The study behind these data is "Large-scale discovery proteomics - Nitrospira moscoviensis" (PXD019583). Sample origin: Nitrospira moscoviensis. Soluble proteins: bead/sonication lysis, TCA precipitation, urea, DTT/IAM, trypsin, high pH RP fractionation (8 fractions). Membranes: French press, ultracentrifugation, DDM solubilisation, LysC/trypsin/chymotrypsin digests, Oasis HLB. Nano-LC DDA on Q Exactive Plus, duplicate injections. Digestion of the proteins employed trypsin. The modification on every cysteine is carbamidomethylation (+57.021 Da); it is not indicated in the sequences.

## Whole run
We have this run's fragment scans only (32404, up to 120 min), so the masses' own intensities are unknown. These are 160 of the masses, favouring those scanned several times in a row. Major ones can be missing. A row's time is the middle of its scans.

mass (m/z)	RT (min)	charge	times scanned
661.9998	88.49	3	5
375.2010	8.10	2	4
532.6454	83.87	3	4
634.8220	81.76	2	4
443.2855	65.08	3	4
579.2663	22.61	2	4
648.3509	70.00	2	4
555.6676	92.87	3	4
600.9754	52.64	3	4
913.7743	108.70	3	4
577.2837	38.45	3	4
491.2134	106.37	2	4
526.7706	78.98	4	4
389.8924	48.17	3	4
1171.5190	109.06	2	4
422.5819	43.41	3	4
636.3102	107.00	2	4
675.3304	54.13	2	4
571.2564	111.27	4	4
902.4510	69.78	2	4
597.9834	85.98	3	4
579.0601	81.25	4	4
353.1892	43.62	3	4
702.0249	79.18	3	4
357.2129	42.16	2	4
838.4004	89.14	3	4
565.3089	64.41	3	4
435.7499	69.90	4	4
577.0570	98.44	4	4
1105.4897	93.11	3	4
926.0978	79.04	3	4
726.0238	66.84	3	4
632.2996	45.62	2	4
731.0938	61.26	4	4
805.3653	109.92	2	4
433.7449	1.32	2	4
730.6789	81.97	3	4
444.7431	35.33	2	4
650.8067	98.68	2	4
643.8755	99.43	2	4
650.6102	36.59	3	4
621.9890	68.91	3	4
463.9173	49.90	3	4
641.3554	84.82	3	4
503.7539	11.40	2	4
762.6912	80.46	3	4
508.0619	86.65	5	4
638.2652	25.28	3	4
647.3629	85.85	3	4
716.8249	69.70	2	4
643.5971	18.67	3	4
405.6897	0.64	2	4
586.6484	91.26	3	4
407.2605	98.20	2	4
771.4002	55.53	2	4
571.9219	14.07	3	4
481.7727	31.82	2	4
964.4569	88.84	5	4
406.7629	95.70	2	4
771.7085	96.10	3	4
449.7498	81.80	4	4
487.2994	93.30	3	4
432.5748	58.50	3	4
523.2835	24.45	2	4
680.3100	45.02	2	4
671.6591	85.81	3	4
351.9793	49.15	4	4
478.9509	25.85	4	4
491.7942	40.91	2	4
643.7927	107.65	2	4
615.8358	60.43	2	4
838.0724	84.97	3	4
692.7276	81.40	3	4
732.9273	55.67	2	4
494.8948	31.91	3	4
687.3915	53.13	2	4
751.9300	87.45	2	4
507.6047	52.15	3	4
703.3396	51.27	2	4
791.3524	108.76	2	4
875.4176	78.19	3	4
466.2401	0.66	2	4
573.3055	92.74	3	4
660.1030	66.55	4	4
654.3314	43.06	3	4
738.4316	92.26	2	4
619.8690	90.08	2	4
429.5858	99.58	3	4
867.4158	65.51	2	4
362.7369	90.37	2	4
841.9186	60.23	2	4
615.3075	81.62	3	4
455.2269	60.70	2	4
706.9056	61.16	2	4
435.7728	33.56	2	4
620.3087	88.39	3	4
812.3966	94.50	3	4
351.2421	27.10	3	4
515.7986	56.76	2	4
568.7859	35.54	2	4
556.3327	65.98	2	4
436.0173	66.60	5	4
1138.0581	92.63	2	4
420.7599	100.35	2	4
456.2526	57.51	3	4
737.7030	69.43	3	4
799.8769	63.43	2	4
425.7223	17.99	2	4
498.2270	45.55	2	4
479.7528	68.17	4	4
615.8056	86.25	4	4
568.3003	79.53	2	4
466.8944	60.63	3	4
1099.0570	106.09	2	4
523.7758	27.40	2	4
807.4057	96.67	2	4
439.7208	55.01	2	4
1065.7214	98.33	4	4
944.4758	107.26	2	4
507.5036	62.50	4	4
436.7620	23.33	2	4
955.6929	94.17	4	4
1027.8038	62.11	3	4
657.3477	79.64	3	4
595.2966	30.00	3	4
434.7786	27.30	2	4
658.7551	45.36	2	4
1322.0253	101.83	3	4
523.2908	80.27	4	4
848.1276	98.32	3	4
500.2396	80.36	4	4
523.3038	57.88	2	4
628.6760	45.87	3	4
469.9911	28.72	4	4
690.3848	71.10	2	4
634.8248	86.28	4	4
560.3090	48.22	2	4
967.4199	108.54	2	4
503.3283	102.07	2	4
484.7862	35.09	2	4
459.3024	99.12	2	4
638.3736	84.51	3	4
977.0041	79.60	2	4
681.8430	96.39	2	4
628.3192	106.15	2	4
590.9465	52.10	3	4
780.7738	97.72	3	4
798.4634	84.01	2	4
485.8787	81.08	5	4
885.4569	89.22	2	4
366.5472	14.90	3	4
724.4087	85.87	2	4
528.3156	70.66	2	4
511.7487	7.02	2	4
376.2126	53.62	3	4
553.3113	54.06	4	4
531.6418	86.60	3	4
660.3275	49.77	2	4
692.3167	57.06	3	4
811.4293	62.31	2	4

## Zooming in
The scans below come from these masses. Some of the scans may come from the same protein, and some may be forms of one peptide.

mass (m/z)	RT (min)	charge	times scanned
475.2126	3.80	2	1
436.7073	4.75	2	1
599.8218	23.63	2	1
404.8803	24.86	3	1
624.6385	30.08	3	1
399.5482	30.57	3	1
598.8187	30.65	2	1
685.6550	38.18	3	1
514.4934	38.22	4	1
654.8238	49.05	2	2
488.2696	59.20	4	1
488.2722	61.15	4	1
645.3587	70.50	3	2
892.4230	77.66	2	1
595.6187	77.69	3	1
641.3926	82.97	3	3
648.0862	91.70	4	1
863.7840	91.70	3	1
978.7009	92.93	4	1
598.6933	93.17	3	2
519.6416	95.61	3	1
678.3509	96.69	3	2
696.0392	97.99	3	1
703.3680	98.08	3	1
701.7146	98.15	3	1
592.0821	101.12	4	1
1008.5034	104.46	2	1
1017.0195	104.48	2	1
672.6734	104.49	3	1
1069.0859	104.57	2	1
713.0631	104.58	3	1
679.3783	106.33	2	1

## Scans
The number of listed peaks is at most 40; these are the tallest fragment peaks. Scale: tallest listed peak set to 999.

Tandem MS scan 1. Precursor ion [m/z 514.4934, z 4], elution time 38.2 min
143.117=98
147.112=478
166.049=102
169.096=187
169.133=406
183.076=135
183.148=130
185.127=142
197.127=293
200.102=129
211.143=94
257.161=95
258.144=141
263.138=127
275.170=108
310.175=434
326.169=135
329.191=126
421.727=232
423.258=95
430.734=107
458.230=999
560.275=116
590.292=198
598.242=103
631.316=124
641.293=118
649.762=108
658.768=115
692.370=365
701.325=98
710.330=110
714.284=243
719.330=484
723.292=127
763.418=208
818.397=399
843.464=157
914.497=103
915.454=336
Peptide matches: {"AQEGHITRDDCYSVLYK": 0.90}
Source protein: PIN domain-containing protein (NITMOv2_3173, A0A0K2GG26)
Labelled peaks: 147.112 -> y1 | 310.175 -> y2 | 183.076 -> b2-NH3 | 200.102 -> b2 | 710.330 -> y11++ | 701.325 -> y11-H2O++ | 423.258 -> y3
Looks chimeric with: IAVLAGDGVGR [z=2] - 185.127 -> b2 | 560.275 -> y6 | 631.316 -> y7 | 843.464 -> y9 | 914.497 -> y10

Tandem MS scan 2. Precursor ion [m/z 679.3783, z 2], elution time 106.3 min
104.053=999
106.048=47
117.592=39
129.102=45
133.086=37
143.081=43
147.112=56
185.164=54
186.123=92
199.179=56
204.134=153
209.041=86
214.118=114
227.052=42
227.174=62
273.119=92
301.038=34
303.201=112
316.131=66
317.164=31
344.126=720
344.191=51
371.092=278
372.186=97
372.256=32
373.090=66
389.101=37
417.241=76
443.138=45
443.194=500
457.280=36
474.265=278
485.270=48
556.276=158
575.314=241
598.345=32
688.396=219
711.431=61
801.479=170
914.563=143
Peptide matches: {"ILSQDEIDALLK": 0.35, "other": 0.65}
Source protein: Flagellar motor switch protein FliM (fliM, A0A0K2GCE3), if the peptide is right
Labelled peaks: 801.479 -> y7 | 227.174 -> b2 | 199.179 -> a2 | 147.112 -> y1 | 129.102 -> y1-H2O
Looks chimeric with: AAAMVLIITGNVGK [z=2] - 143.081 -> b2 | 204.134 -> y2 | 214.118 -> b3 | 303.201 -> y3 | 474.265 -> y5 | 575.314 -> y6 | 688.396 -> y7 | 914.563 -> y9

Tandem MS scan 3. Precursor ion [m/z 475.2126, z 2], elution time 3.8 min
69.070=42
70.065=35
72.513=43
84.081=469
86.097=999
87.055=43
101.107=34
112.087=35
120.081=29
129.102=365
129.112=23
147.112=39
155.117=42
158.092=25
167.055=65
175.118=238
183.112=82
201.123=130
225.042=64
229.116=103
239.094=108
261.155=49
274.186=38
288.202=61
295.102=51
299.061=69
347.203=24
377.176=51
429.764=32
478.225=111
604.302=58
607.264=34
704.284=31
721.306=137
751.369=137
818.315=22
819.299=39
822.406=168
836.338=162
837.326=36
Peptide matches: {"IDNETSDR": 0.99}
Source protein: Bifunctional uridylyltransferase/uridylyl-removing enzyme (glnD, A0A0K2GAR8)
Labelled peaks: 86.097 -> Imm-L/I | 175.118 -> y1 | 836.338 -> y7 | 721.306 -> y6 | 201.123 -> a2 | 478.225 -> y4 | 229.116 -> b2 | 377.176 -> y3 | 87.055 -> Imm-N | 819.299 -> y7-NH3 | 112.087 -> Imm-R-NH3 | 607.264 -> y5 | 704.284 -> y6-NH3 | 158.092 -> y1-NH3 | 129.112 -> Imm-R | 818.315 -> y7-H2O
Looks chimeric with: KAFEQTAR [z=2] - 347.203 -> b3 | 604.302 -> b5 | 751.369 -> y6 | 822.406 -> y7

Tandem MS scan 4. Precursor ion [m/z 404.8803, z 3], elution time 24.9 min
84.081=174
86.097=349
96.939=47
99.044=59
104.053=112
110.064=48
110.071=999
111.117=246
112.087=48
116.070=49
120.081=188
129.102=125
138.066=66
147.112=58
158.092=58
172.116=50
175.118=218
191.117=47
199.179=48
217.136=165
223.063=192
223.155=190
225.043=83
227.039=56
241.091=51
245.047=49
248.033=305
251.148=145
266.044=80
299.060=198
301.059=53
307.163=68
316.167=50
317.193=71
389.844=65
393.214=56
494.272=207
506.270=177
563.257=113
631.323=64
Peptide matches: {"HLLM[Oxidation]AHTAFR": 0.90}
Source protein: Bifunctional uridylyltransferase/uridylyl-removing enzyme (glnD, A0A0K2GAR8)
Labelled peaks: 110.071 -> Imm-H | 86.097 -> Imm-L/I | 175.118 -> y1 | 494.272 -> y4 | 223.155 -> a2 | 120.081 -> Imm-F | 251.148 -> b2 | 104.053 -> Imm-M | 307.163 -> y5-H2O++ | 631.323 -> y5 | 158.092 -> y1-NH3 | 316.167 -> y5++ | 112.087 -> Imm-R-NH3

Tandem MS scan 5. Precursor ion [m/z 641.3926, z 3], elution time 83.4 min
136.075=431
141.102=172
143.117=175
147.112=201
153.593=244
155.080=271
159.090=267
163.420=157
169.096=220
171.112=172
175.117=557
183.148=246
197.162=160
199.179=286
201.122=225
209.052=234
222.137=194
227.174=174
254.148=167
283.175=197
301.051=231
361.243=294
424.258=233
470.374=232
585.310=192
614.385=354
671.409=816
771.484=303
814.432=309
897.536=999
Peptide matches: {"KLLALTAADIAAVGPGVLTK": 0.90}
Source protein: Bifunctional uridylyltransferase/uridylyl-removing enzyme (glnD, A0A0K2GAR8)
Labelled peaks: 897.536 -> b9 | 671.409 -> y7 | 614.385 -> y6 | 361.243 -> y3 | 147.112 -> y1 | 254.148 -> VGP internal

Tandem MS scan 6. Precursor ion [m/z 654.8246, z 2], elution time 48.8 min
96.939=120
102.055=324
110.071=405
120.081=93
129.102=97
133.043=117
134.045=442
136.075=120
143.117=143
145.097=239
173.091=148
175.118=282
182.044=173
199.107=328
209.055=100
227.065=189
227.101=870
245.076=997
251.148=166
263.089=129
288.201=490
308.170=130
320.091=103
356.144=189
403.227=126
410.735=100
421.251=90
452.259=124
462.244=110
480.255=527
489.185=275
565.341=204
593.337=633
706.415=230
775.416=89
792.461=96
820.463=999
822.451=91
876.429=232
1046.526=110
Peptide matches: {"TAGLHIINPEED": 0.99}
Source protein: PIN domain-containing protein (NITMOv2_3173, A0A0K2GG26)
Labelled peaks: 820.463 -> b8 | 245.076 -> y2-H2O | 227.101 -> PE internal | 593.337 -> b6 | 480.255 -> b5 | 134.045 -> y1 | 110.071 -> Imm-H | 199.107 -> PE-CO internal | 102.055 -> Imm-E | 489.185 -> y4 | 145.097 -> a2 | 706.415 -> b7 | 565.341 -> a6 | 356.144 -> PEE internal | 251.148 -> LH internal | 173.091 -> b2 | 308.170 -> GLH internal | 263.089 -> y2 | 452.259 -> a5 | 462.244 -> b5-H2O | 410.735 -> b8++ | 421.251 -> GLHI internal

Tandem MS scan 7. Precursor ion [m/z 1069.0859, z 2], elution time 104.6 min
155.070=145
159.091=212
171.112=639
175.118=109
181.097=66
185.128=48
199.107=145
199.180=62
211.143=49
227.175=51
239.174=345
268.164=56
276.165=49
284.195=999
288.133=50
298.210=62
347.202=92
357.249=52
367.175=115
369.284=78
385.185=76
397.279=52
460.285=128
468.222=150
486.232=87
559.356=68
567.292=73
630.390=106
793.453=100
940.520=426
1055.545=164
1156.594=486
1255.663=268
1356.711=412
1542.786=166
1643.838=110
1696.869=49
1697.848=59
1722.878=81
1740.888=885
Peptide matches: {"VAILPTWTVTDFYAVLATR": 0.99}
Source protein: PIN domain-containing protein (NITMOv2_3173, A0A0K2GG26)
Labelled peaks: 284.195 -> b3 | 1740.888 -> y15 | 171.112 -> b2 | 1156.594 -> y10 | 940.520 -> y8 | 1356.711 -> y12 | 1255.663 -> y11 | 159.091 -> Imm-W | 1542.786 -> y13 | 1055.545 -> y9 | 199.107 -> PT internal | 460.285 -> y4 | 367.175 -> PTW-H2O internal | 1643.838 -> y14 | 175.118 -> y1 | 630.390 -> y6 | 793.453 -> y7 | 347.202 -> y3 | 486.232 -> PTWT internal | 1722.878 -> y15-H2O | 369.284 -> a4 | 385.185 -> PTW internal | 559.356 -> y5 | 181.097 -> PT-H2O internal | 199.180 -> IL-CO internal | 298.210 -> AIL internal | 397.279 -> b4 | 227.175 -> IL internal | 288.133 -> TW internal | 276.165 -> y2 | 211.143 -> LP internal | 185.128 -> AI internal

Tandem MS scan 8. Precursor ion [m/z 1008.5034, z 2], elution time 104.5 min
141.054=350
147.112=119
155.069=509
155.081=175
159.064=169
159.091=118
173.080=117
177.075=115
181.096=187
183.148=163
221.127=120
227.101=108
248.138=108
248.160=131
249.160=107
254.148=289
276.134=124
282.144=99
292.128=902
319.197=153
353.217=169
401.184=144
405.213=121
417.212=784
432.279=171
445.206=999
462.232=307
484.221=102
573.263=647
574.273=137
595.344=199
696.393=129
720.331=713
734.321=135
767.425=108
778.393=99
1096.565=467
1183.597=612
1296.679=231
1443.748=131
Peptide matches: {"[Gln->pyro-Glu]-QGLYQFISPTMATYLATK": 0.99}
Source protein: PIN domain-containing protein (NITMOv2_3173, A0A0K2GG26)
Labelled peaks: 445.206 -> b4 | 292.128 -> YQ internal | 417.212 -> a4 | 720.331 -> b6 | 573.263 -> b5 | 1183.597 -> y11 | 1096.565 -> y10 | 462.232 -> GLYQ internal | 254.148 -> a3 | 1296.679 -> y12 | 595.344 -> y5 | 432.279 -> y4 | 319.197 -> y3 | 401.184 -> PTMA internal | 1443.748 -> y13 | 248.160 -> y2 | 696.393 -> y6 | 276.134 -> QF internal | 405.213 -> LYQ internal | 147.112 -> y1 | 248.138 -> QF-CO internal | 767.425 -> y7 | 282.144 -> b3

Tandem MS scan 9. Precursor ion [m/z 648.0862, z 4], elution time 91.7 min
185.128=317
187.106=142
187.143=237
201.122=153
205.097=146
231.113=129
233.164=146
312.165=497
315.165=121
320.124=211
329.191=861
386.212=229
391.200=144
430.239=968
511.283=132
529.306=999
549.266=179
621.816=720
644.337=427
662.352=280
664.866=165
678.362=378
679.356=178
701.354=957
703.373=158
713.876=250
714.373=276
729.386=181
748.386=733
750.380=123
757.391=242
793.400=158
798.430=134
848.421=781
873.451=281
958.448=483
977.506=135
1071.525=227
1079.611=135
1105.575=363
Peptide matches: {"KADYALMALQHIASVQFGDVTPGR isolated at M+1": 0.99}
Source protein: Putative Transcription factor IscR (NITMOv2_4318, A0A0K2GIK0)
Labelled peaks: 529.306 -> y5 | 430.239 -> y4 | 701.354 -> y7 | 329.191 -> y3 | 848.421 -> y8 | 748.386 -> b14-H2O++ | 621.816 -> b11++ | 312.165 -> y3-NH3 | 644.337 -> y6 | 678.362 -> b12++ | 1105.575 -> b10 | 185.128 -> AL internal | 662.352 -> b6 | 714.373 -> b13++ isotope | 713.876 -> b13++ | 757.391 -> b14++ | 1071.525 -> b20-NH3++ | 320.124 -> FGD internal | 549.266 -> b5 | 201.122 -> VT internal | 205.097 -> FG internal | 187.106 -> SV internal | 977.506 -> b9 | 315.165 -> b3

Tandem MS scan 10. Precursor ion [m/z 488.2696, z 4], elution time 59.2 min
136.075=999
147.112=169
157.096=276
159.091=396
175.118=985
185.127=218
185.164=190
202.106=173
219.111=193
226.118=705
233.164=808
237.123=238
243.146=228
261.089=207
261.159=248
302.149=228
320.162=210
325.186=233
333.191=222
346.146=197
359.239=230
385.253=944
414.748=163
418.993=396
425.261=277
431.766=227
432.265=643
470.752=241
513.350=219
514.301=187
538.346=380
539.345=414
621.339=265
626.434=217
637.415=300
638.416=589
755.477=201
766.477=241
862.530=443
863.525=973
Peptide matches: {"SPQVMHLALAM[Oxidation]ELKPLR": 0.60, "SPQVM[Oxidation]HLALAMELKPLR": 0.25}
The fragments leave the site open.
Source protein: PIN domain-containing protein (NITMOv2_3173, A0A0K2GG26)
Labelled peaks for the first candidate: 175.118 -> y1 | 385.253 -> y3 | 157.096 -> a2 | 325.186 -> y8+++ | 513.350 -> y4 | 626.434 -> y5 | 755.477 -> y6

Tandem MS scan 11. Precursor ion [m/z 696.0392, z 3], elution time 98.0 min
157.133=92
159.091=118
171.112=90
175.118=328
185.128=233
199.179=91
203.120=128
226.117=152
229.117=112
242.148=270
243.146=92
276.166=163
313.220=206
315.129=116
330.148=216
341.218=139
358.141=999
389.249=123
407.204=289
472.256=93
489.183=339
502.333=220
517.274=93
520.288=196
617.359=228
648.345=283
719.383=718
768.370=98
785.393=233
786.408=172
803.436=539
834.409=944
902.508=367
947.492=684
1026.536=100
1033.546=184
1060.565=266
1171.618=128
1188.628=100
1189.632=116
Peptide matches: {"LAGVMAANGLQILDAQIMTR": 0.99}
Source protein: Bifunctional uridylyltransferase/uridylyl-removing enzyme (glnD, A0A0K2GAR8)
Labelled peaks: 834.409 -> y7 | 719.383 -> y6 | 947.492 -> y8 | 175.118 -> y1 | 407.204 -> y3 | 648.345 -> y5 | 242.148 -> b3 | 785.393 -> b9 | 185.128 -> b2 | 313.220 -> a4 | 520.288 -> y4 | 276.166 -> y2 | 341.218 -> b4 | 315.129 -> DAQ internal | 1189.632 -> y10 isotope | 229.117 -> LD internal | 1188.628 -> y10 | 1026.536 -> b11 | 768.370 -> b9-NH3 | 472.256 -> b5 | 157.133 -> a2 | 171.112 -> GL internal

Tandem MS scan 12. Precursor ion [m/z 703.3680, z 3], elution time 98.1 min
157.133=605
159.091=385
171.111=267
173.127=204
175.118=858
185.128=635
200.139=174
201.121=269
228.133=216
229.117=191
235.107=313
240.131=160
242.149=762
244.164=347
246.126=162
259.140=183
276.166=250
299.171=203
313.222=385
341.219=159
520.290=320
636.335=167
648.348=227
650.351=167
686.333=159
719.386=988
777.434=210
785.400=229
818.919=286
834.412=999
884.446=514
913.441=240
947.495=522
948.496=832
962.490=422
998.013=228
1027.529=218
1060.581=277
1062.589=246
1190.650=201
Peptide matches: no confident match

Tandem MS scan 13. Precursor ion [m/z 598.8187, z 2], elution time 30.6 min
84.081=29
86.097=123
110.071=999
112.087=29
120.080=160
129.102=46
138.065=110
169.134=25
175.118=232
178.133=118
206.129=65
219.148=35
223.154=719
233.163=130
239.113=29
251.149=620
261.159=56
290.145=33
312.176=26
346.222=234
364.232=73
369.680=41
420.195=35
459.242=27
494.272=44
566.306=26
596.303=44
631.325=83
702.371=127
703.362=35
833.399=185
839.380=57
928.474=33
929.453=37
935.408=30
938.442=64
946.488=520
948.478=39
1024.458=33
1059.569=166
Relative to scan 4, the neutral mass is about 16.00 Da lighter. The peaks in common include that scan's b2, y1, y4 and y5.
Peptide matches: {"HLLMAHTAFR": 0.99}
Source protein: Bifunctional uridylyltransferase/uridylyl-removing enzyme (glnD, A0A0K2GAR8)
Labelled peaks: 110.071 -> Imm-H | 223.154 -> a2 | 251.149 -> b2 | 946.488 -> y8 | 346.222 -> b3-H2O | 175.118 -> y1 | 833.399 -> y7 | 1059.569 -> y9 | 120.080 -> Imm-F | 702.371 -> y6 | 86.097 -> Imm-L/I | 631.325 -> y5 | 364.232 -> b3 | 494.272 -> y4 | 929.453 -> y8-NH3 | 703.362 -> b6 | 928.474 -> y8-H2O | 239.113 -> HT internal | 112.087 -> Imm-R-NH3 | 566.306 -> b5

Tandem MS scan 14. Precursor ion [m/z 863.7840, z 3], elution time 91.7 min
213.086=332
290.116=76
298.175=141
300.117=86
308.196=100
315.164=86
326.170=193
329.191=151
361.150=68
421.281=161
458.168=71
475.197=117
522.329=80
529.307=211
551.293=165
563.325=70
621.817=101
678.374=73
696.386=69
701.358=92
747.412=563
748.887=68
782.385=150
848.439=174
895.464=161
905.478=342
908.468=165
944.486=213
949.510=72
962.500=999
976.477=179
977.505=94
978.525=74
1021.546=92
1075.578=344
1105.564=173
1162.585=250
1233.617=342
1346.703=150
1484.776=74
Peptide matches: {"KADYALMALQHIASVQFGDVTPGR isolated at M+1": 0.90}
Source protein: Putative Transcription factor IscR (NITMOv2_4318, A0A0K2GIK0)
Labelled peaks: 1233.617 -> y12 | 1162.585 -> y11 | 944.486 -> b17++ | 529.307 -> y5 | 976.477 -> y9 | 1105.564 -> b10 | 329.191 -> y3 | 1346.703 -> y13 | 298.175 -> VTP internal | 621.817 -> b11++ | 977.505 -> b9 | 701.358 -> y7 | 315.164 -> b3 | 949.510 -> a9 | 748.887 -> b14-NH3++

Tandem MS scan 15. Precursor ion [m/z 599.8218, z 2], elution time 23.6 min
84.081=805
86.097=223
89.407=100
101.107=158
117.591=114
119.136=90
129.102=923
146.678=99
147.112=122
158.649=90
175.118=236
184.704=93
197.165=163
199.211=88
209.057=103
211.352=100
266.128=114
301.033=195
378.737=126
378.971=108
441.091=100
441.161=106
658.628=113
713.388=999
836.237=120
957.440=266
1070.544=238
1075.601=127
Peptide matches: {"KIEDPAQIER": 0.90}
Source protein: Bifunctional uridylyltransferase/uridylyl-removing enzyme (glnD, A0A0K2GAR8)
Labelled peaks: 713.388 -> y6 | 84.081 -> Imm-K-NH3 | 1070.544 -> y9 | 175.118 -> y1 | 86.097 -> Imm-L/I | 101.107 -> a1

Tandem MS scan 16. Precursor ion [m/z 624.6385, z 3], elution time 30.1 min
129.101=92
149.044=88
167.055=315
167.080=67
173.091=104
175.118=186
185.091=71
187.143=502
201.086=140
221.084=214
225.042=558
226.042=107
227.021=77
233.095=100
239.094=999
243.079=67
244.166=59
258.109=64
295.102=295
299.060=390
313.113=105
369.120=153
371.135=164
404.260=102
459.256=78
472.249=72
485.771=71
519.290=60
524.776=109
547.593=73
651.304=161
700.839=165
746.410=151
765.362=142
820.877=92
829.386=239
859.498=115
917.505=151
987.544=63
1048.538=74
Peptide matches: {"TIQEVSGEREAAEAPER": 0.90}
Source protein: Bifunctional uridylyltransferase/uridylyl-removing enzyme (glnD, A0A0K2GAR8)
Labelled peaks: 187.143 -> a2 | 829.386 -> y15++ | 175.118 -> y1 | 700.839 -> b13++ | 651.304 -> y12++ | 765.362 -> y14++ | 820.877 -> y15-NH3++ | 472.249 -> b4

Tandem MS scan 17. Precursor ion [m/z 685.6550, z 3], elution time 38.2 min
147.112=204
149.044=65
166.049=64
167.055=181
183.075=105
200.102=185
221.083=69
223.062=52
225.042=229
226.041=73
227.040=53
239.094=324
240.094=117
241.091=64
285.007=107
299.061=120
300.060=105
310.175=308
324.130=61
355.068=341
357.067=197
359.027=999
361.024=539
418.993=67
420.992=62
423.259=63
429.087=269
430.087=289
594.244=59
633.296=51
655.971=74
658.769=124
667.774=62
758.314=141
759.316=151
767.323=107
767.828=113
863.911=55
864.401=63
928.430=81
Same neutral mass as scan 1, in a different charge state and at about the same time. Shared peaks include that scan's b2, y1, y2 and y3.
Peptide matches: {"AQEGHITRDDCYSVLYK": 0.90}
Source protein: PIN domain-containing protein (NITMOv2_3173, A0A0K2GG26)
Labelled peaks: 310.175 -> y2 | 147.112 -> y1 | 200.102 -> b2 | 758.314 -> b13-H2O++ | 767.828 -> b13++ isotope | 767.323 -> b13++ | 183.075 -> b2-NH3 | 928.430 -> y15++ | 864.401 -> b15-H2O++ | 423.259 -> y3 | 324.130 -> EGH internal | 863.911 -> y14++

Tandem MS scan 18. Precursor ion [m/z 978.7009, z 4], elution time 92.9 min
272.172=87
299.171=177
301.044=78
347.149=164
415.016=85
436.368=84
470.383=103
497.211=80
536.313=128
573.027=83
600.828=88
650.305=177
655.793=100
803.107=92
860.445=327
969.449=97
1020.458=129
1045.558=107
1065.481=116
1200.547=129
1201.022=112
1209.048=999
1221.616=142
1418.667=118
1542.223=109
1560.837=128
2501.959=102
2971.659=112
Peptide matches: {"FSFDPEKDVMNLAPMESGERPDTSPICPITEASSR isolated at M+1": 0.60, "other": 0.40}
Source protein: YncE family protein (NITMOv2_4499, A0A0K2GIT7), if the peptide is right
Labelled peaks: 1209.048 -> y22++ | 860.445 -> y8 | 299.171 -> NLA internal | 650.305 -> y6 | 1020.458 -> y9 | 1200.547 -> y22-NH3++ | 1418.667 -> y13 | 1065.481 -> b9 | 655.793 -> b11++ | 497.211 -> b4

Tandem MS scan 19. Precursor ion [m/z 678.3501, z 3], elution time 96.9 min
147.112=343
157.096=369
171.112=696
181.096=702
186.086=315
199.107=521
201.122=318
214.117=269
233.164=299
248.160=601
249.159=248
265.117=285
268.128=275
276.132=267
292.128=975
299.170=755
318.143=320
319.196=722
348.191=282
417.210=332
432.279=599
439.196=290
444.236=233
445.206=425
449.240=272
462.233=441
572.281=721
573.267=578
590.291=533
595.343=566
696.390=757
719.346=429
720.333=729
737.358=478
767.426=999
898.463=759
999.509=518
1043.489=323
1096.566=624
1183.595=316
Against scan 8, this peptide measures about 17.04 Da heavier. The peaks in common include scan 8's y2, y3, y4, y5, y6, y7, y10 and y11. Moved by the same mass: that scan's b4 to 462.233, b5 to 590.291, b6 to 737.358.
Peptide matches: {"QGLYQFISPTMATYLATK": 0.99}
Source protein: PIN domain-containing protein (NITMOv2_3173, A0A0K2GG26)
Labelled peaks: 767.426 -> y7 | 292.128 -> YQ internal | 898.463 -> y8 | 696.390 -> y6 | 299.170 -> b3 | 720.333 -> b6-NH3 | 319.196 -> y3 | 572.281 -> b5-H2O | 181.096 -> PT-H2O internal | 171.112 -> GL internal | 1096.566 -> y10 | 248.160 -> y2 | 432.279 -> y4 | 573.267 -> b5-NH3 | 595.343 -> y5 | 590.291 -> b5 | 199.107 -> PT internal | 999.509 -> y9 | 737.358 -> b6 | 462.233 -> b4 | 719.346 -> b6-H2O | 445.206 -> b4-NH3 | 147.112 -> y1 | 201.122 -> IS internal | 1183.595 -> y11 | 186.086 -> b2 | 439.196 -> YQF internal | 265.117 -> TY internal | 348.191 -> FIS internal | 449.240 -> ATYL internal | 276.132 -> QF internal

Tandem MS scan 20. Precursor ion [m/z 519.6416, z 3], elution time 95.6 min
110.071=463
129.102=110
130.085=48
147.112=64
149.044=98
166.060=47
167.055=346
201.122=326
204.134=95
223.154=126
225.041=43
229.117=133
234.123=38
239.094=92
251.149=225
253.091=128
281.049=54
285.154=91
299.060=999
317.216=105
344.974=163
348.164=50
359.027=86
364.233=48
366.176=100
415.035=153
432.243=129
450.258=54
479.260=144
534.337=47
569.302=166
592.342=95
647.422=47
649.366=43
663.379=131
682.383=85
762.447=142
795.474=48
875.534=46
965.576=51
Peptide matches: {"DLLHLAVLLHDLGK": 0.98}
Source protein: Bifunctional uridylyltransferase/uridylyl-removing enzyme (glnD, A0A0K2GAR8)
Labelled peaks: 110.071 -> Imm-H | 201.122 -> a2 | 251.149 -> LH internal | 569.302 -> y5 | 479.260 -> b4 | 762.447 -> b7 | 229.117 -> b2 | 663.379 -> b6 | 432.243 -> y4 | 253.091 -> HD internal | 223.154 -> LH-CO internal | 129.102 -> y1-H2O | 317.216 -> y3 | 366.176 -> LHD internal | 592.342 -> b5 | 204.134 -> y2 | 285.154 -> y5++ | 682.383 -> y6 | 147.112 -> y1 | 965.576 -> y9 | 795.474 -> y7 | 364.233 -> LLH internal | 130.085 -> y1-NH3 | 875.534 -> b8

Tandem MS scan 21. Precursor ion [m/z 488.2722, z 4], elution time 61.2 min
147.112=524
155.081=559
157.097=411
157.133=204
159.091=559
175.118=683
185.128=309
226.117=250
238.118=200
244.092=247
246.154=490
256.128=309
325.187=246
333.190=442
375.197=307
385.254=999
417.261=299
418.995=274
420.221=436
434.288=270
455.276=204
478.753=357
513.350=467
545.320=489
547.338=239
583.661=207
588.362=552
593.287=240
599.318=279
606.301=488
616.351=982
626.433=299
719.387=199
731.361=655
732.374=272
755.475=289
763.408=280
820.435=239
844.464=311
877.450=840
Peptide matches: {"SPQVMHLALAM[Oxidation]ELKPLR": 0.60, "SPQVM[Oxidation]HLALAMELKPLR": 0.30}
The fragments leave the site open.
Source protein: PIN domain-containing protein (NITMOv2_3173, A0A0K2GG26)
Labelled peaks for the first candidate: 385.254 -> y3 | 175.118 -> y1 | 513.350 -> y4 | 157.097 -> a2 | 626.433 -> y5 | 755.475 -> y6 | 325.187 -> y8+++ | 593.287 -> PQVMH internal

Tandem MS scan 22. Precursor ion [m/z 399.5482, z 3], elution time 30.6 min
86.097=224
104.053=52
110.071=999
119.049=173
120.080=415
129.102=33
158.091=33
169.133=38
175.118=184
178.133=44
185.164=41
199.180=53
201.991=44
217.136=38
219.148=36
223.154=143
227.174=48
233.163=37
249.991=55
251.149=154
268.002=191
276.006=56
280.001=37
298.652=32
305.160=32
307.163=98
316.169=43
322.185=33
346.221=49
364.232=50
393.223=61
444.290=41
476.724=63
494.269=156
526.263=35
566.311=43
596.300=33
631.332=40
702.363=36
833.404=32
Same neutral mass as scan 13, in a different charge state and at about the same time. Recurring here: scan 13's b2, b3, b5, y1, y4, y5, y6 and y7.
Peptide matches: {"HLLMAHTAFR": 0.99}
Source protein: Bifunctional uridylyltransferase/uridylyl-removing enzyme (glnD, A0A0K2GAR8)
Labelled peaks: 110.071 -> Imm-H | 120.080 -> Imm-F | 86.097 -> Imm-L/I | 175.118 -> y1 | 494.269 -> y4 | 251.149 -> b2 | 223.154 -> a2 | 307.163 -> y5-H2O++ | 393.223 -> y3 | 199.180 -> LL-CO internal | 104.053 -> Imm-M | 364.232 -> b3 | 346.221 -> b3-H2O | 227.174 -> LL internal | 566.311 -> b5 | 316.169 -> y5++ | 631.332 -> y5 | 702.363 -> y6 | 322.185 -> y2 | 158.091 -> y1-NH3 | 305.160 -> y2-NH3 | 833.404 -> y7

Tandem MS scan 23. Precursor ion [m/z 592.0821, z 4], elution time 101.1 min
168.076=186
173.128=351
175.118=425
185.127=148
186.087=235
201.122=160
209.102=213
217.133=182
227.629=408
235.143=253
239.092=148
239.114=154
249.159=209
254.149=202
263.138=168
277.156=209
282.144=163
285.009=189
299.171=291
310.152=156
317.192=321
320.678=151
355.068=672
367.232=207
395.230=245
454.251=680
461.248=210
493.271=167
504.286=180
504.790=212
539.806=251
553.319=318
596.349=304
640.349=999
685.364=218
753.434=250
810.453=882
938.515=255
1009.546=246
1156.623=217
Peptide matches: {"QGLLYVITHAIFAQGLSVHAAR": 0.99}
Source protein: Bifunctional uridylyltransferase/uridylyl-removing enzyme (glnD, A0A0K2GAR8)
Labelled peaks: 640.349 -> y6 | 810.453 -> y8 | 454.251 -> y4 | 175.118 -> y1 | 227.629 -> y4++ | 173.128 -> LS-CO internal | 317.192 -> y3 | 553.319 -> y5 | 596.349 -> b11-H2O++ | 299.171 -> b3 | 938.515 -> y9 | 235.143 -> YV-CO internal | 539.806 -> b10-H2O++ | 753.434 -> y7 | 1009.546 -> y10 | 395.230 -> b4-NH3 | 186.087 -> b2 | 1156.623 -> y11 | 209.102 -> HA internal | 504.790 -> b9-H2O++ isotope | 461.248 -> y9-NH3++ | 277.156 -> LY internal | 249.159 -> LY-CO internal | 168.076 -> b2-H2O | 504.286 -> b9-H2O++ | 263.138 -> YV internal | 493.271 -> y14+++ | 282.144 -> b3-NH3 | 201.122 -> LS internal | 310.152 -> THA internal | 239.114 -> TH internal | 320.678 -> y6++ | 185.127 -> AI internal

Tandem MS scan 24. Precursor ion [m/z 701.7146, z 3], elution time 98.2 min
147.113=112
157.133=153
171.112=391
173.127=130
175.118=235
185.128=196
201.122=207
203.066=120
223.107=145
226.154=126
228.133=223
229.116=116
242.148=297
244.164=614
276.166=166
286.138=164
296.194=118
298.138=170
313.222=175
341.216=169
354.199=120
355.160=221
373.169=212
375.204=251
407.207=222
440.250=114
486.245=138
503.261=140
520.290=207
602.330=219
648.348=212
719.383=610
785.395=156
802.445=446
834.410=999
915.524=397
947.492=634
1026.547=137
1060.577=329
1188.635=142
Peptide matches: {"LAGVM[Oxidation]AANGLQILDAQIMTR isolated at M+1": 0.70, "LAGVM[Oxidation]AAN[Deamidated]GLQILDAQIMTR": 0.20}
Either deamidation, or the instrument picked a heavier isotope.
Source protein: Bifunctional uridylyltransferase/uridylyl-removing enzyme (glnD, A0A0K2GAR8)
Labelled peaks for the first candidate: 834.410 -> y7 | 947.492 -> y8 | 719.383 -> y6 | 171.112 -> GL internal | 1060.577 -> y9 | 242.148 -> b3 | 175.118 -> y1 | 228.133 -> AGV internal | 407.207 -> y3 | 648.348 -> y5 | 201.122 -> LD-CO internal | 520.290 -> y4 | 185.128 -> b2 | 313.222 -> a4 | 341.216 -> b4 | 276.166 -> y2 | 157.133 -> a2 | 1188.635 -> y10 | 503.261 -> y4-NH3 | 229.116 -> LD internal

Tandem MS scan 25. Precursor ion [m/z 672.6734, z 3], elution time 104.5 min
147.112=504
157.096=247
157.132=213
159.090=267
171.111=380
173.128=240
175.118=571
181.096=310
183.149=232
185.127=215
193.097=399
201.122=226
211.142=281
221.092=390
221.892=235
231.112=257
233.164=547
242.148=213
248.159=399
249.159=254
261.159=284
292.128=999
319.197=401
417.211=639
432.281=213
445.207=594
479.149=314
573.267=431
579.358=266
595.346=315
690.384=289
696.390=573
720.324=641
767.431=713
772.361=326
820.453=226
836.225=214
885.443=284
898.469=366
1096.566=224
The same neutral mass as scan 8, at another charge and at about the same time. The peaks in common include scan 8's y1, y2, y3, y4, y5, y6, y7 and y10.
Peptide matches: {"[Gln->pyro-Glu]-QGLYQFISPTMATYLATK": 0.99}
Source protein: PIN domain-containing protein (NITMOv2_3173, A0A0K2GG26)
Labelled peaks: 767.431 -> y7 | 417.211 -> a4 | 445.207 -> b4 | 696.390 -> y6 | 147.112 -> y1 | 573.267 -> b5 | 319.197 -> y3 | 248.159 -> y2 | 898.469 -> y8 | 595.346 -> y5 | 1096.566 -> y10 | 432.281 -> y4

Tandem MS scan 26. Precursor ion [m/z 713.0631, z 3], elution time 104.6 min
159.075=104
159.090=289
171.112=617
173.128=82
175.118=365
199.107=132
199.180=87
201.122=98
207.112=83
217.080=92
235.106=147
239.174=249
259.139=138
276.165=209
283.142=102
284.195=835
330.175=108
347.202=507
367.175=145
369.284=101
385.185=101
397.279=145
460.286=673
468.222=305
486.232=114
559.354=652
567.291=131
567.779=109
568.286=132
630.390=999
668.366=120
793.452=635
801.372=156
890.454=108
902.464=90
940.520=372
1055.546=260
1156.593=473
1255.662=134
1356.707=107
Same neutral mass as scan 7, in a different charge state and at about the same time. Shared peaks include that scan's y5, y6, y7, y8, y9, y10, y11 and y12.
Peptide matches: {"VAILPTWTVTDFYAVLATR": 0.90}
Source protein: PIN domain-containing protein (NITMOv2_3173, A0A0K2GG26)
Labelled peaks: 630.390 -> y6 | 284.195 -> b3 | 460.286 -> y4 | 559.354 -> y5 | 793.452 -> y7 | 171.112 -> b2 | 347.202 -> y3 | 1156.593 -> y10 | 940.520 -> y8 | 175.118 -> y1 | 159.090 -> Imm-W | 1055.546 -> y9 | 276.165 -> y2 | 235.106 -> YA internal | 367.175 -> PTW-H2O internal | 397.279 -> b4 | 259.139 -> y2-NH3 | 1255.662 -> y11 | 199.107 -> PT internal | 486.232 -> PTWT internal | 330.175 -> y3-NH3 | 1356.707 -> y12 | 369.284 -> a4 | 385.185 -> PTW internal | 201.122 -> TV internal | 217.080 -> TD internal | 207.112 -> YA-CO internal | 173.128 -> TV-CO internal

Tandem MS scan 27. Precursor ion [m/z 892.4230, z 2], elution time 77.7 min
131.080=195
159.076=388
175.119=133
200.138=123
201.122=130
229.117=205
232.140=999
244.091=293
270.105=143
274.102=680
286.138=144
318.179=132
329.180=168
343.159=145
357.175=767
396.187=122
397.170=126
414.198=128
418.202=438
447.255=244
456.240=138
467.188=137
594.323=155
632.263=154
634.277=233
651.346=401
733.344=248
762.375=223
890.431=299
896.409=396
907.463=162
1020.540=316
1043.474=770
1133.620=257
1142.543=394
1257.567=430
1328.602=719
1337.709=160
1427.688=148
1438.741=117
Peptide matches: {"LDQVADVFYVTDADGR": 0.99}
Source protein: Bifunctional uridylyltransferase/uridylyl-removing enzyme (glnD, A0A0K2GAR8)
Labelled peaks: 232.140 -> y2 | 1043.474 -> y9 | 357.175 -> b3 | 1328.602 -> y12 | 418.202 -> y4 | 1257.567 -> y11 | 896.409 -> y8 | 1142.543 -> y10 | 244.091 -> DQ internal | 733.344 -> y7 | 634.277 -> y6 | 229.117 -> b2 | 329.180 -> a3 | 343.159 -> DQV internal | 286.138 -> VAD internal | 456.240 -> b4 | 175.119 -> y1 | 201.122 -> a2 | 414.198 -> DQVA internal
Looks chimeric with: SADATGFLLQQGFSNVK [z=2] - 159.076 -> b2 | 274.102 -> b3 | 447.255 -> y4 | 594.323 -> y5 | 651.346 -> y6 | 907.463 -> y8 | 1020.540 -> y9 | 1133.620 -> y10 | 1337.709 -> y12

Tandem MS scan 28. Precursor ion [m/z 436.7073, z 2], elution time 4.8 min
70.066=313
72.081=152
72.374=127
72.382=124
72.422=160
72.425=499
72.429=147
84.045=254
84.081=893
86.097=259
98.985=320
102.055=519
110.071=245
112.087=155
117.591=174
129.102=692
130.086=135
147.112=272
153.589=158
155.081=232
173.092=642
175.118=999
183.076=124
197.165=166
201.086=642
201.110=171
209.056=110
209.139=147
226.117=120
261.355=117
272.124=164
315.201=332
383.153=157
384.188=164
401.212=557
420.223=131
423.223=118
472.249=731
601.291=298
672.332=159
Peptide matches: {"EAAEAPER": 0.99}
Source protein: Bifunctional uridylyltransferase/uridylyl-removing enzyme (glnD, A0A0K2GAR8)
Labelled peaks: 175.118 -> y1 | 472.249 -> y4 | 173.092 -> a2 | 201.086 -> b2 | 401.212 -> y3 | 102.055 -> a1 | 70.066 -> Imm-P | 601.291 -> y5 | 84.045 -> Imm-E-H2O | 272.124 -> b3 | 384.188 -> y3-NH3 | 672.332 -> y6 | 383.153 -> b4-H2O | 112.087 -> Imm-R-NH3 | 183.076 -> b2-H2O

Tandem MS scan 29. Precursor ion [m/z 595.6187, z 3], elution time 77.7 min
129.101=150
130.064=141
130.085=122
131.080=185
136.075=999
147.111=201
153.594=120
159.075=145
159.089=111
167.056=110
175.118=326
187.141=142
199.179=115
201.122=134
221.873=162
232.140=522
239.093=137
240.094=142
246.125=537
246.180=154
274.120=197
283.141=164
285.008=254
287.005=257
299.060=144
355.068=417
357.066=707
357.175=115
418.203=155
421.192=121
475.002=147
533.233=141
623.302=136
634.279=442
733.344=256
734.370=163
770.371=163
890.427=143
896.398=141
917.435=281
Peptide matches: {"LDQVADVFYVTDADGR isolated at M+1": 0.99}
Source protein: Bifunctional uridylyltransferase/uridylyl-removing enzyme (glnD, A0A0K2GAR8)
Labelled peaks: 136.075 -> Imm-Y | 232.140 -> y2 | 634.279 -> y6 | 175.118 -> y1 | 733.344 -> y7 | 418.203 -> y4 | 896.398 -> y8 | 533.233 -> y5 | 201.122 -> a2 | 357.175 -> b3

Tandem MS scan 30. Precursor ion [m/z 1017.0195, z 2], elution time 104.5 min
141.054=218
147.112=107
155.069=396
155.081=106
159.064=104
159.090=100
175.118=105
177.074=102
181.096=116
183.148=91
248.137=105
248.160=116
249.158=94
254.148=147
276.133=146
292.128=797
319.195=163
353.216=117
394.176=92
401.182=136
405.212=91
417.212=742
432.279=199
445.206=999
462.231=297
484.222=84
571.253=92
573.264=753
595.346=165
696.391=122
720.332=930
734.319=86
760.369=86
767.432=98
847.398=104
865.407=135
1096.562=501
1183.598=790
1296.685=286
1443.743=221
The same neutral mass as scan 19, at another charge, but 8 min later. The peaks in common include scan 19's y2, y3, y4, y5, y6, y7, y10 and y11.
Peptide matches: {"QGLYQFISPTMATYLATK": 0.99}
Source protein: PIN domain-containing protein (NITMOv2_3173, A0A0K2GG26)
Labelled peaks: 445.206 -> b4-NH3 | 720.332 -> b6-NH3 | 292.128 -> YQ internal | 1183.598 -> y11 | 573.264 -> b5-NH3 | 1096.562 -> y10 | 462.231 -> b4 | 1296.685 -> y12 | 1443.743 -> y13 | 432.279 -> y4 | 595.346 -> y5 | 319.195 -> y3 | 276.133 -> QF internal | 401.182 -> PTMA internal | 696.391 -> y6 | 248.160 -> y2 | 147.112 -> y1 | 248.137 -> QF-CO internal | 767.432 -> y7 | 405.212 -> LYQ internal

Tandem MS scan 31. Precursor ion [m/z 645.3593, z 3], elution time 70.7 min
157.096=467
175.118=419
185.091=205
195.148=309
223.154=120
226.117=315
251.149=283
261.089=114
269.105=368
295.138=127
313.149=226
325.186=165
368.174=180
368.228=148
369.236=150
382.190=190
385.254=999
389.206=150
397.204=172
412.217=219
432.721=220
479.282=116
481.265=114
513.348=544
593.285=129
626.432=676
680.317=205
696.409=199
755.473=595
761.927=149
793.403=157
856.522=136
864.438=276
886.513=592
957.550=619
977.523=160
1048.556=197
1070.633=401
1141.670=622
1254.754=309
Peptide matches: {"SPQVMHLALAMELKPLR": 0.99}
Source protein: PIN domain-containing protein (NITMOv2_3173, A0A0K2GG26)
Labelled peaks: 385.254 -> y3 | 626.432 -> y5 | 1141.670 -> y10 | 957.550 -> y8 | 755.473 -> y6 | 886.513 -> y7 | 513.348 -> y4 | 157.096 -> a2 | 175.118 -> y1 | 1070.633 -> y9 | 269.105 -> MH internal | 226.117 -> PQ internal | 1254.754 -> y11 | 251.149 -> HL internal | 864.438 -> b8 | 313.149 -> b3 | 432.721 -> b8++ | 412.217 -> b4 | 185.091 -> b2 | 680.317 -> b6 | 696.409 -> y12++ | 1048.556 -> b10 | 382.190 -> MHL internal | 368.174 -> VMH internal | 397.204 -> b7++ | 325.186 -> PQV internal | 977.523 -> b9 | 793.403 -> b7 | 369.236 -> y6-H2O++ | 761.927 -> y13++ | 368.228 -> y3-NH3 | 593.285 -> PQVMH internal | 295.138 -> b3-H2O | 223.154 -> HL-CO internal | 479.282 -> y8++ | 261.089 -> ME internal

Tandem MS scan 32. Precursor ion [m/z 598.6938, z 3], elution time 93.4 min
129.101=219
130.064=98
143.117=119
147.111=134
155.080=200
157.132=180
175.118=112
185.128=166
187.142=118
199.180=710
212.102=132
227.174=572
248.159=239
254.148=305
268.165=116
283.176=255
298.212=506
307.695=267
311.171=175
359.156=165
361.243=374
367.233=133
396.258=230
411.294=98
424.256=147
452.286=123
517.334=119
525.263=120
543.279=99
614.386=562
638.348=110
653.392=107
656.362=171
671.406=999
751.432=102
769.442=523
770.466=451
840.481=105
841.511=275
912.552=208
Compared with scan 5, this peptide measures about 128.10 Da lighter. Recurring here: that scan's y1, y3, y6 and y7. Moved by the same mass: that scan's b9 to 769.442 (b8 here).
Peptide matches: {"LLALTAADIAAVGPGVLTK": 0.99}
Source protein: Bifunctional uridylyltransferase/uridylyl-removing enzyme (glnD, A0A0K2GAR8)
Labelled peaks: 671.406 -> y7 | 199.180 -> a2 | 227.174 -> b2 | 614.386 -> y6 | 769.442 -> b8 | 298.212 -> b3 | 770.466 -> y8 | 361.243 -> y3 | 254.148 -> VGP internal | 841.511 -> y9 | 307.695 -> y6++ | 248.159 -> y2 | 129.101 -> y1-H2O | 912.552 -> y10 | 155.080 -> GP internal | 157.132 -> LA-CO internal | 311.171 -> VGPG internal | 185.128 -> LA internal | 359.156 -> TAAD internal | 147.111 -> y1 | 367.233 -> PGVL internal | 212.102 -> GPG internal | 517.334 -> y5 | 653.392 -> y7-H2O | 751.432 -> b8-H2O | 411.294 -> b4

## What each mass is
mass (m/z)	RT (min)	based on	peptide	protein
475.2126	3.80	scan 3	IDNETSDR	glnD
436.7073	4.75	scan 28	EAAEAPER	glnD
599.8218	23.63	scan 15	KIEDPAQIER	glnD
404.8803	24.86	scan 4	HLLM[Oxidation]AHTAFR	glnD
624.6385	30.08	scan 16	TIQEVSGEREAAEAPER	glnD
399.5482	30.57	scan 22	HLLMAHTAFR	glnD
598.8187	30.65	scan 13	HLLMAHTAFR	glnD
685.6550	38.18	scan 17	AQEGHITRDDCYSVLYK	PIN domain-containing protein (A0A0K2GG26)
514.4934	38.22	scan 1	AQEGHITRDDCYSVLYK	PIN domain-containing protein (A0A0K2GG26)
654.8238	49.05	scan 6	TAGLHIINPEED	PIN domain-containing protein (A0A0K2GG26)
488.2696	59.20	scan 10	SPQVMHLALAM[Oxidation]ELKPLR (site uncertain)	PIN domain-containing protein (A0A0K2GG26)
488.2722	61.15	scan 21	SPQVMHLALAM[Oxidation]ELKPLR (site uncertain)	PIN domain-containing protein (A0A0K2GG26)
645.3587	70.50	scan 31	SPQVMHLALAMELKPLR	PIN domain-containing protein (A0A0K2GG26)
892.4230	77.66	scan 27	LDQVADVFYVTDADGR	glnD
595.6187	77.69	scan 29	LDQVADVFYVTDADGR isolated at M+1	glnD
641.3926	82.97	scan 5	KLLALTAADIAAVGPGVLTK	glnD
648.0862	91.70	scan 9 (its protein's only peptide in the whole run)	KADYALMALQHIASVQFGDVTPGR isolated at M+1	Putative Transcription factor IscR (A0A0K2GIK0) (rests on one peptide)
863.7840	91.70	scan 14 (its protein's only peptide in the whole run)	KADYALMALQHIASVQFGDVTPGR isolated at M+1	Putative Transcription factor IscR (A0A0K2GIK0) (rests on one peptide)
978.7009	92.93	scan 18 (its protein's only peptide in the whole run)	FSFDPEKDVMNLAPMESGERPDTSPICPITEASSR isolated at M+1 (uncertain)	YncE family protein (A0A0K2GIT7), if the peptide is right (rests on one peptide)
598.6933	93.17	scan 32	LLALTAADIAAVGPGVLTK	glnD
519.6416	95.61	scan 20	DLLHLAVLLHDLGK	glnD
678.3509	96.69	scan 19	QGLYQFISPTMATYLATK	PIN domain-containing protein (A0A0K2GG26)
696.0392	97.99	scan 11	LAGVMAANGLQILDAQIMTR	glnD
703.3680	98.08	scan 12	unknown	-
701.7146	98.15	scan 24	LAGVM[Oxidation]AANGLQILDAQIMTR isolated at M+1 (uncertain)	glnD
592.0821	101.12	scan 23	QGLLYVITHAIFAQGLSVHAAR	glnD
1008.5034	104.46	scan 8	[Gln->pyro-Glu]-QGLYQFISPTMATYLATK	PIN domain-containing protein (A0A0K2GG26)
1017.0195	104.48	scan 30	QGLYQFISPTMATYLATK	PIN domain-containing protein (A0A0K2GG26)
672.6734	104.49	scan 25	[Gln->pyro-Glu]-QGLYQFISPTMATYLATK	PIN domain-containing protein (A0A0K2GG26)
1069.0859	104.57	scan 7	VAILPTWTVTDFYAVLATR	PIN domain-containing protein (A0A0K2GG26)
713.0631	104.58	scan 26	VAILPTWTVTDFYAVLATR	PIN domain-containing protein (A0A0K2GG26)
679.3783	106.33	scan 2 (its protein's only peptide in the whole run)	ILSQDEIDALLK (only a guess)	fliM, if the peptide is right (rests on one peptide)

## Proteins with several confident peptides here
- Scans 1, 6, 7, 8, 10, 17, 19, 21, 25, 26, 30 and 31: 5 peptides of PIN domain-containing protein (NITMOv2_3173, A0A0K2GG26). These scans cover residues 34-69, 76-93, 104-120 and 136-147 of its 147 residues.
- Scans 3, 4, 5, 11, 13, 15, 16, 20, 22, 23, 24, 27, 28, 29 and 32: 11 peptides of Bifunctional uridylyltransferase/uridylyl-removing enzyme (glnD, A0A0K2GAR8). These scans cover residues 492-505, 543-552, 576-595, 608-624, 715-734, 803-810, 822-843 and 848-873 of its 891 residues.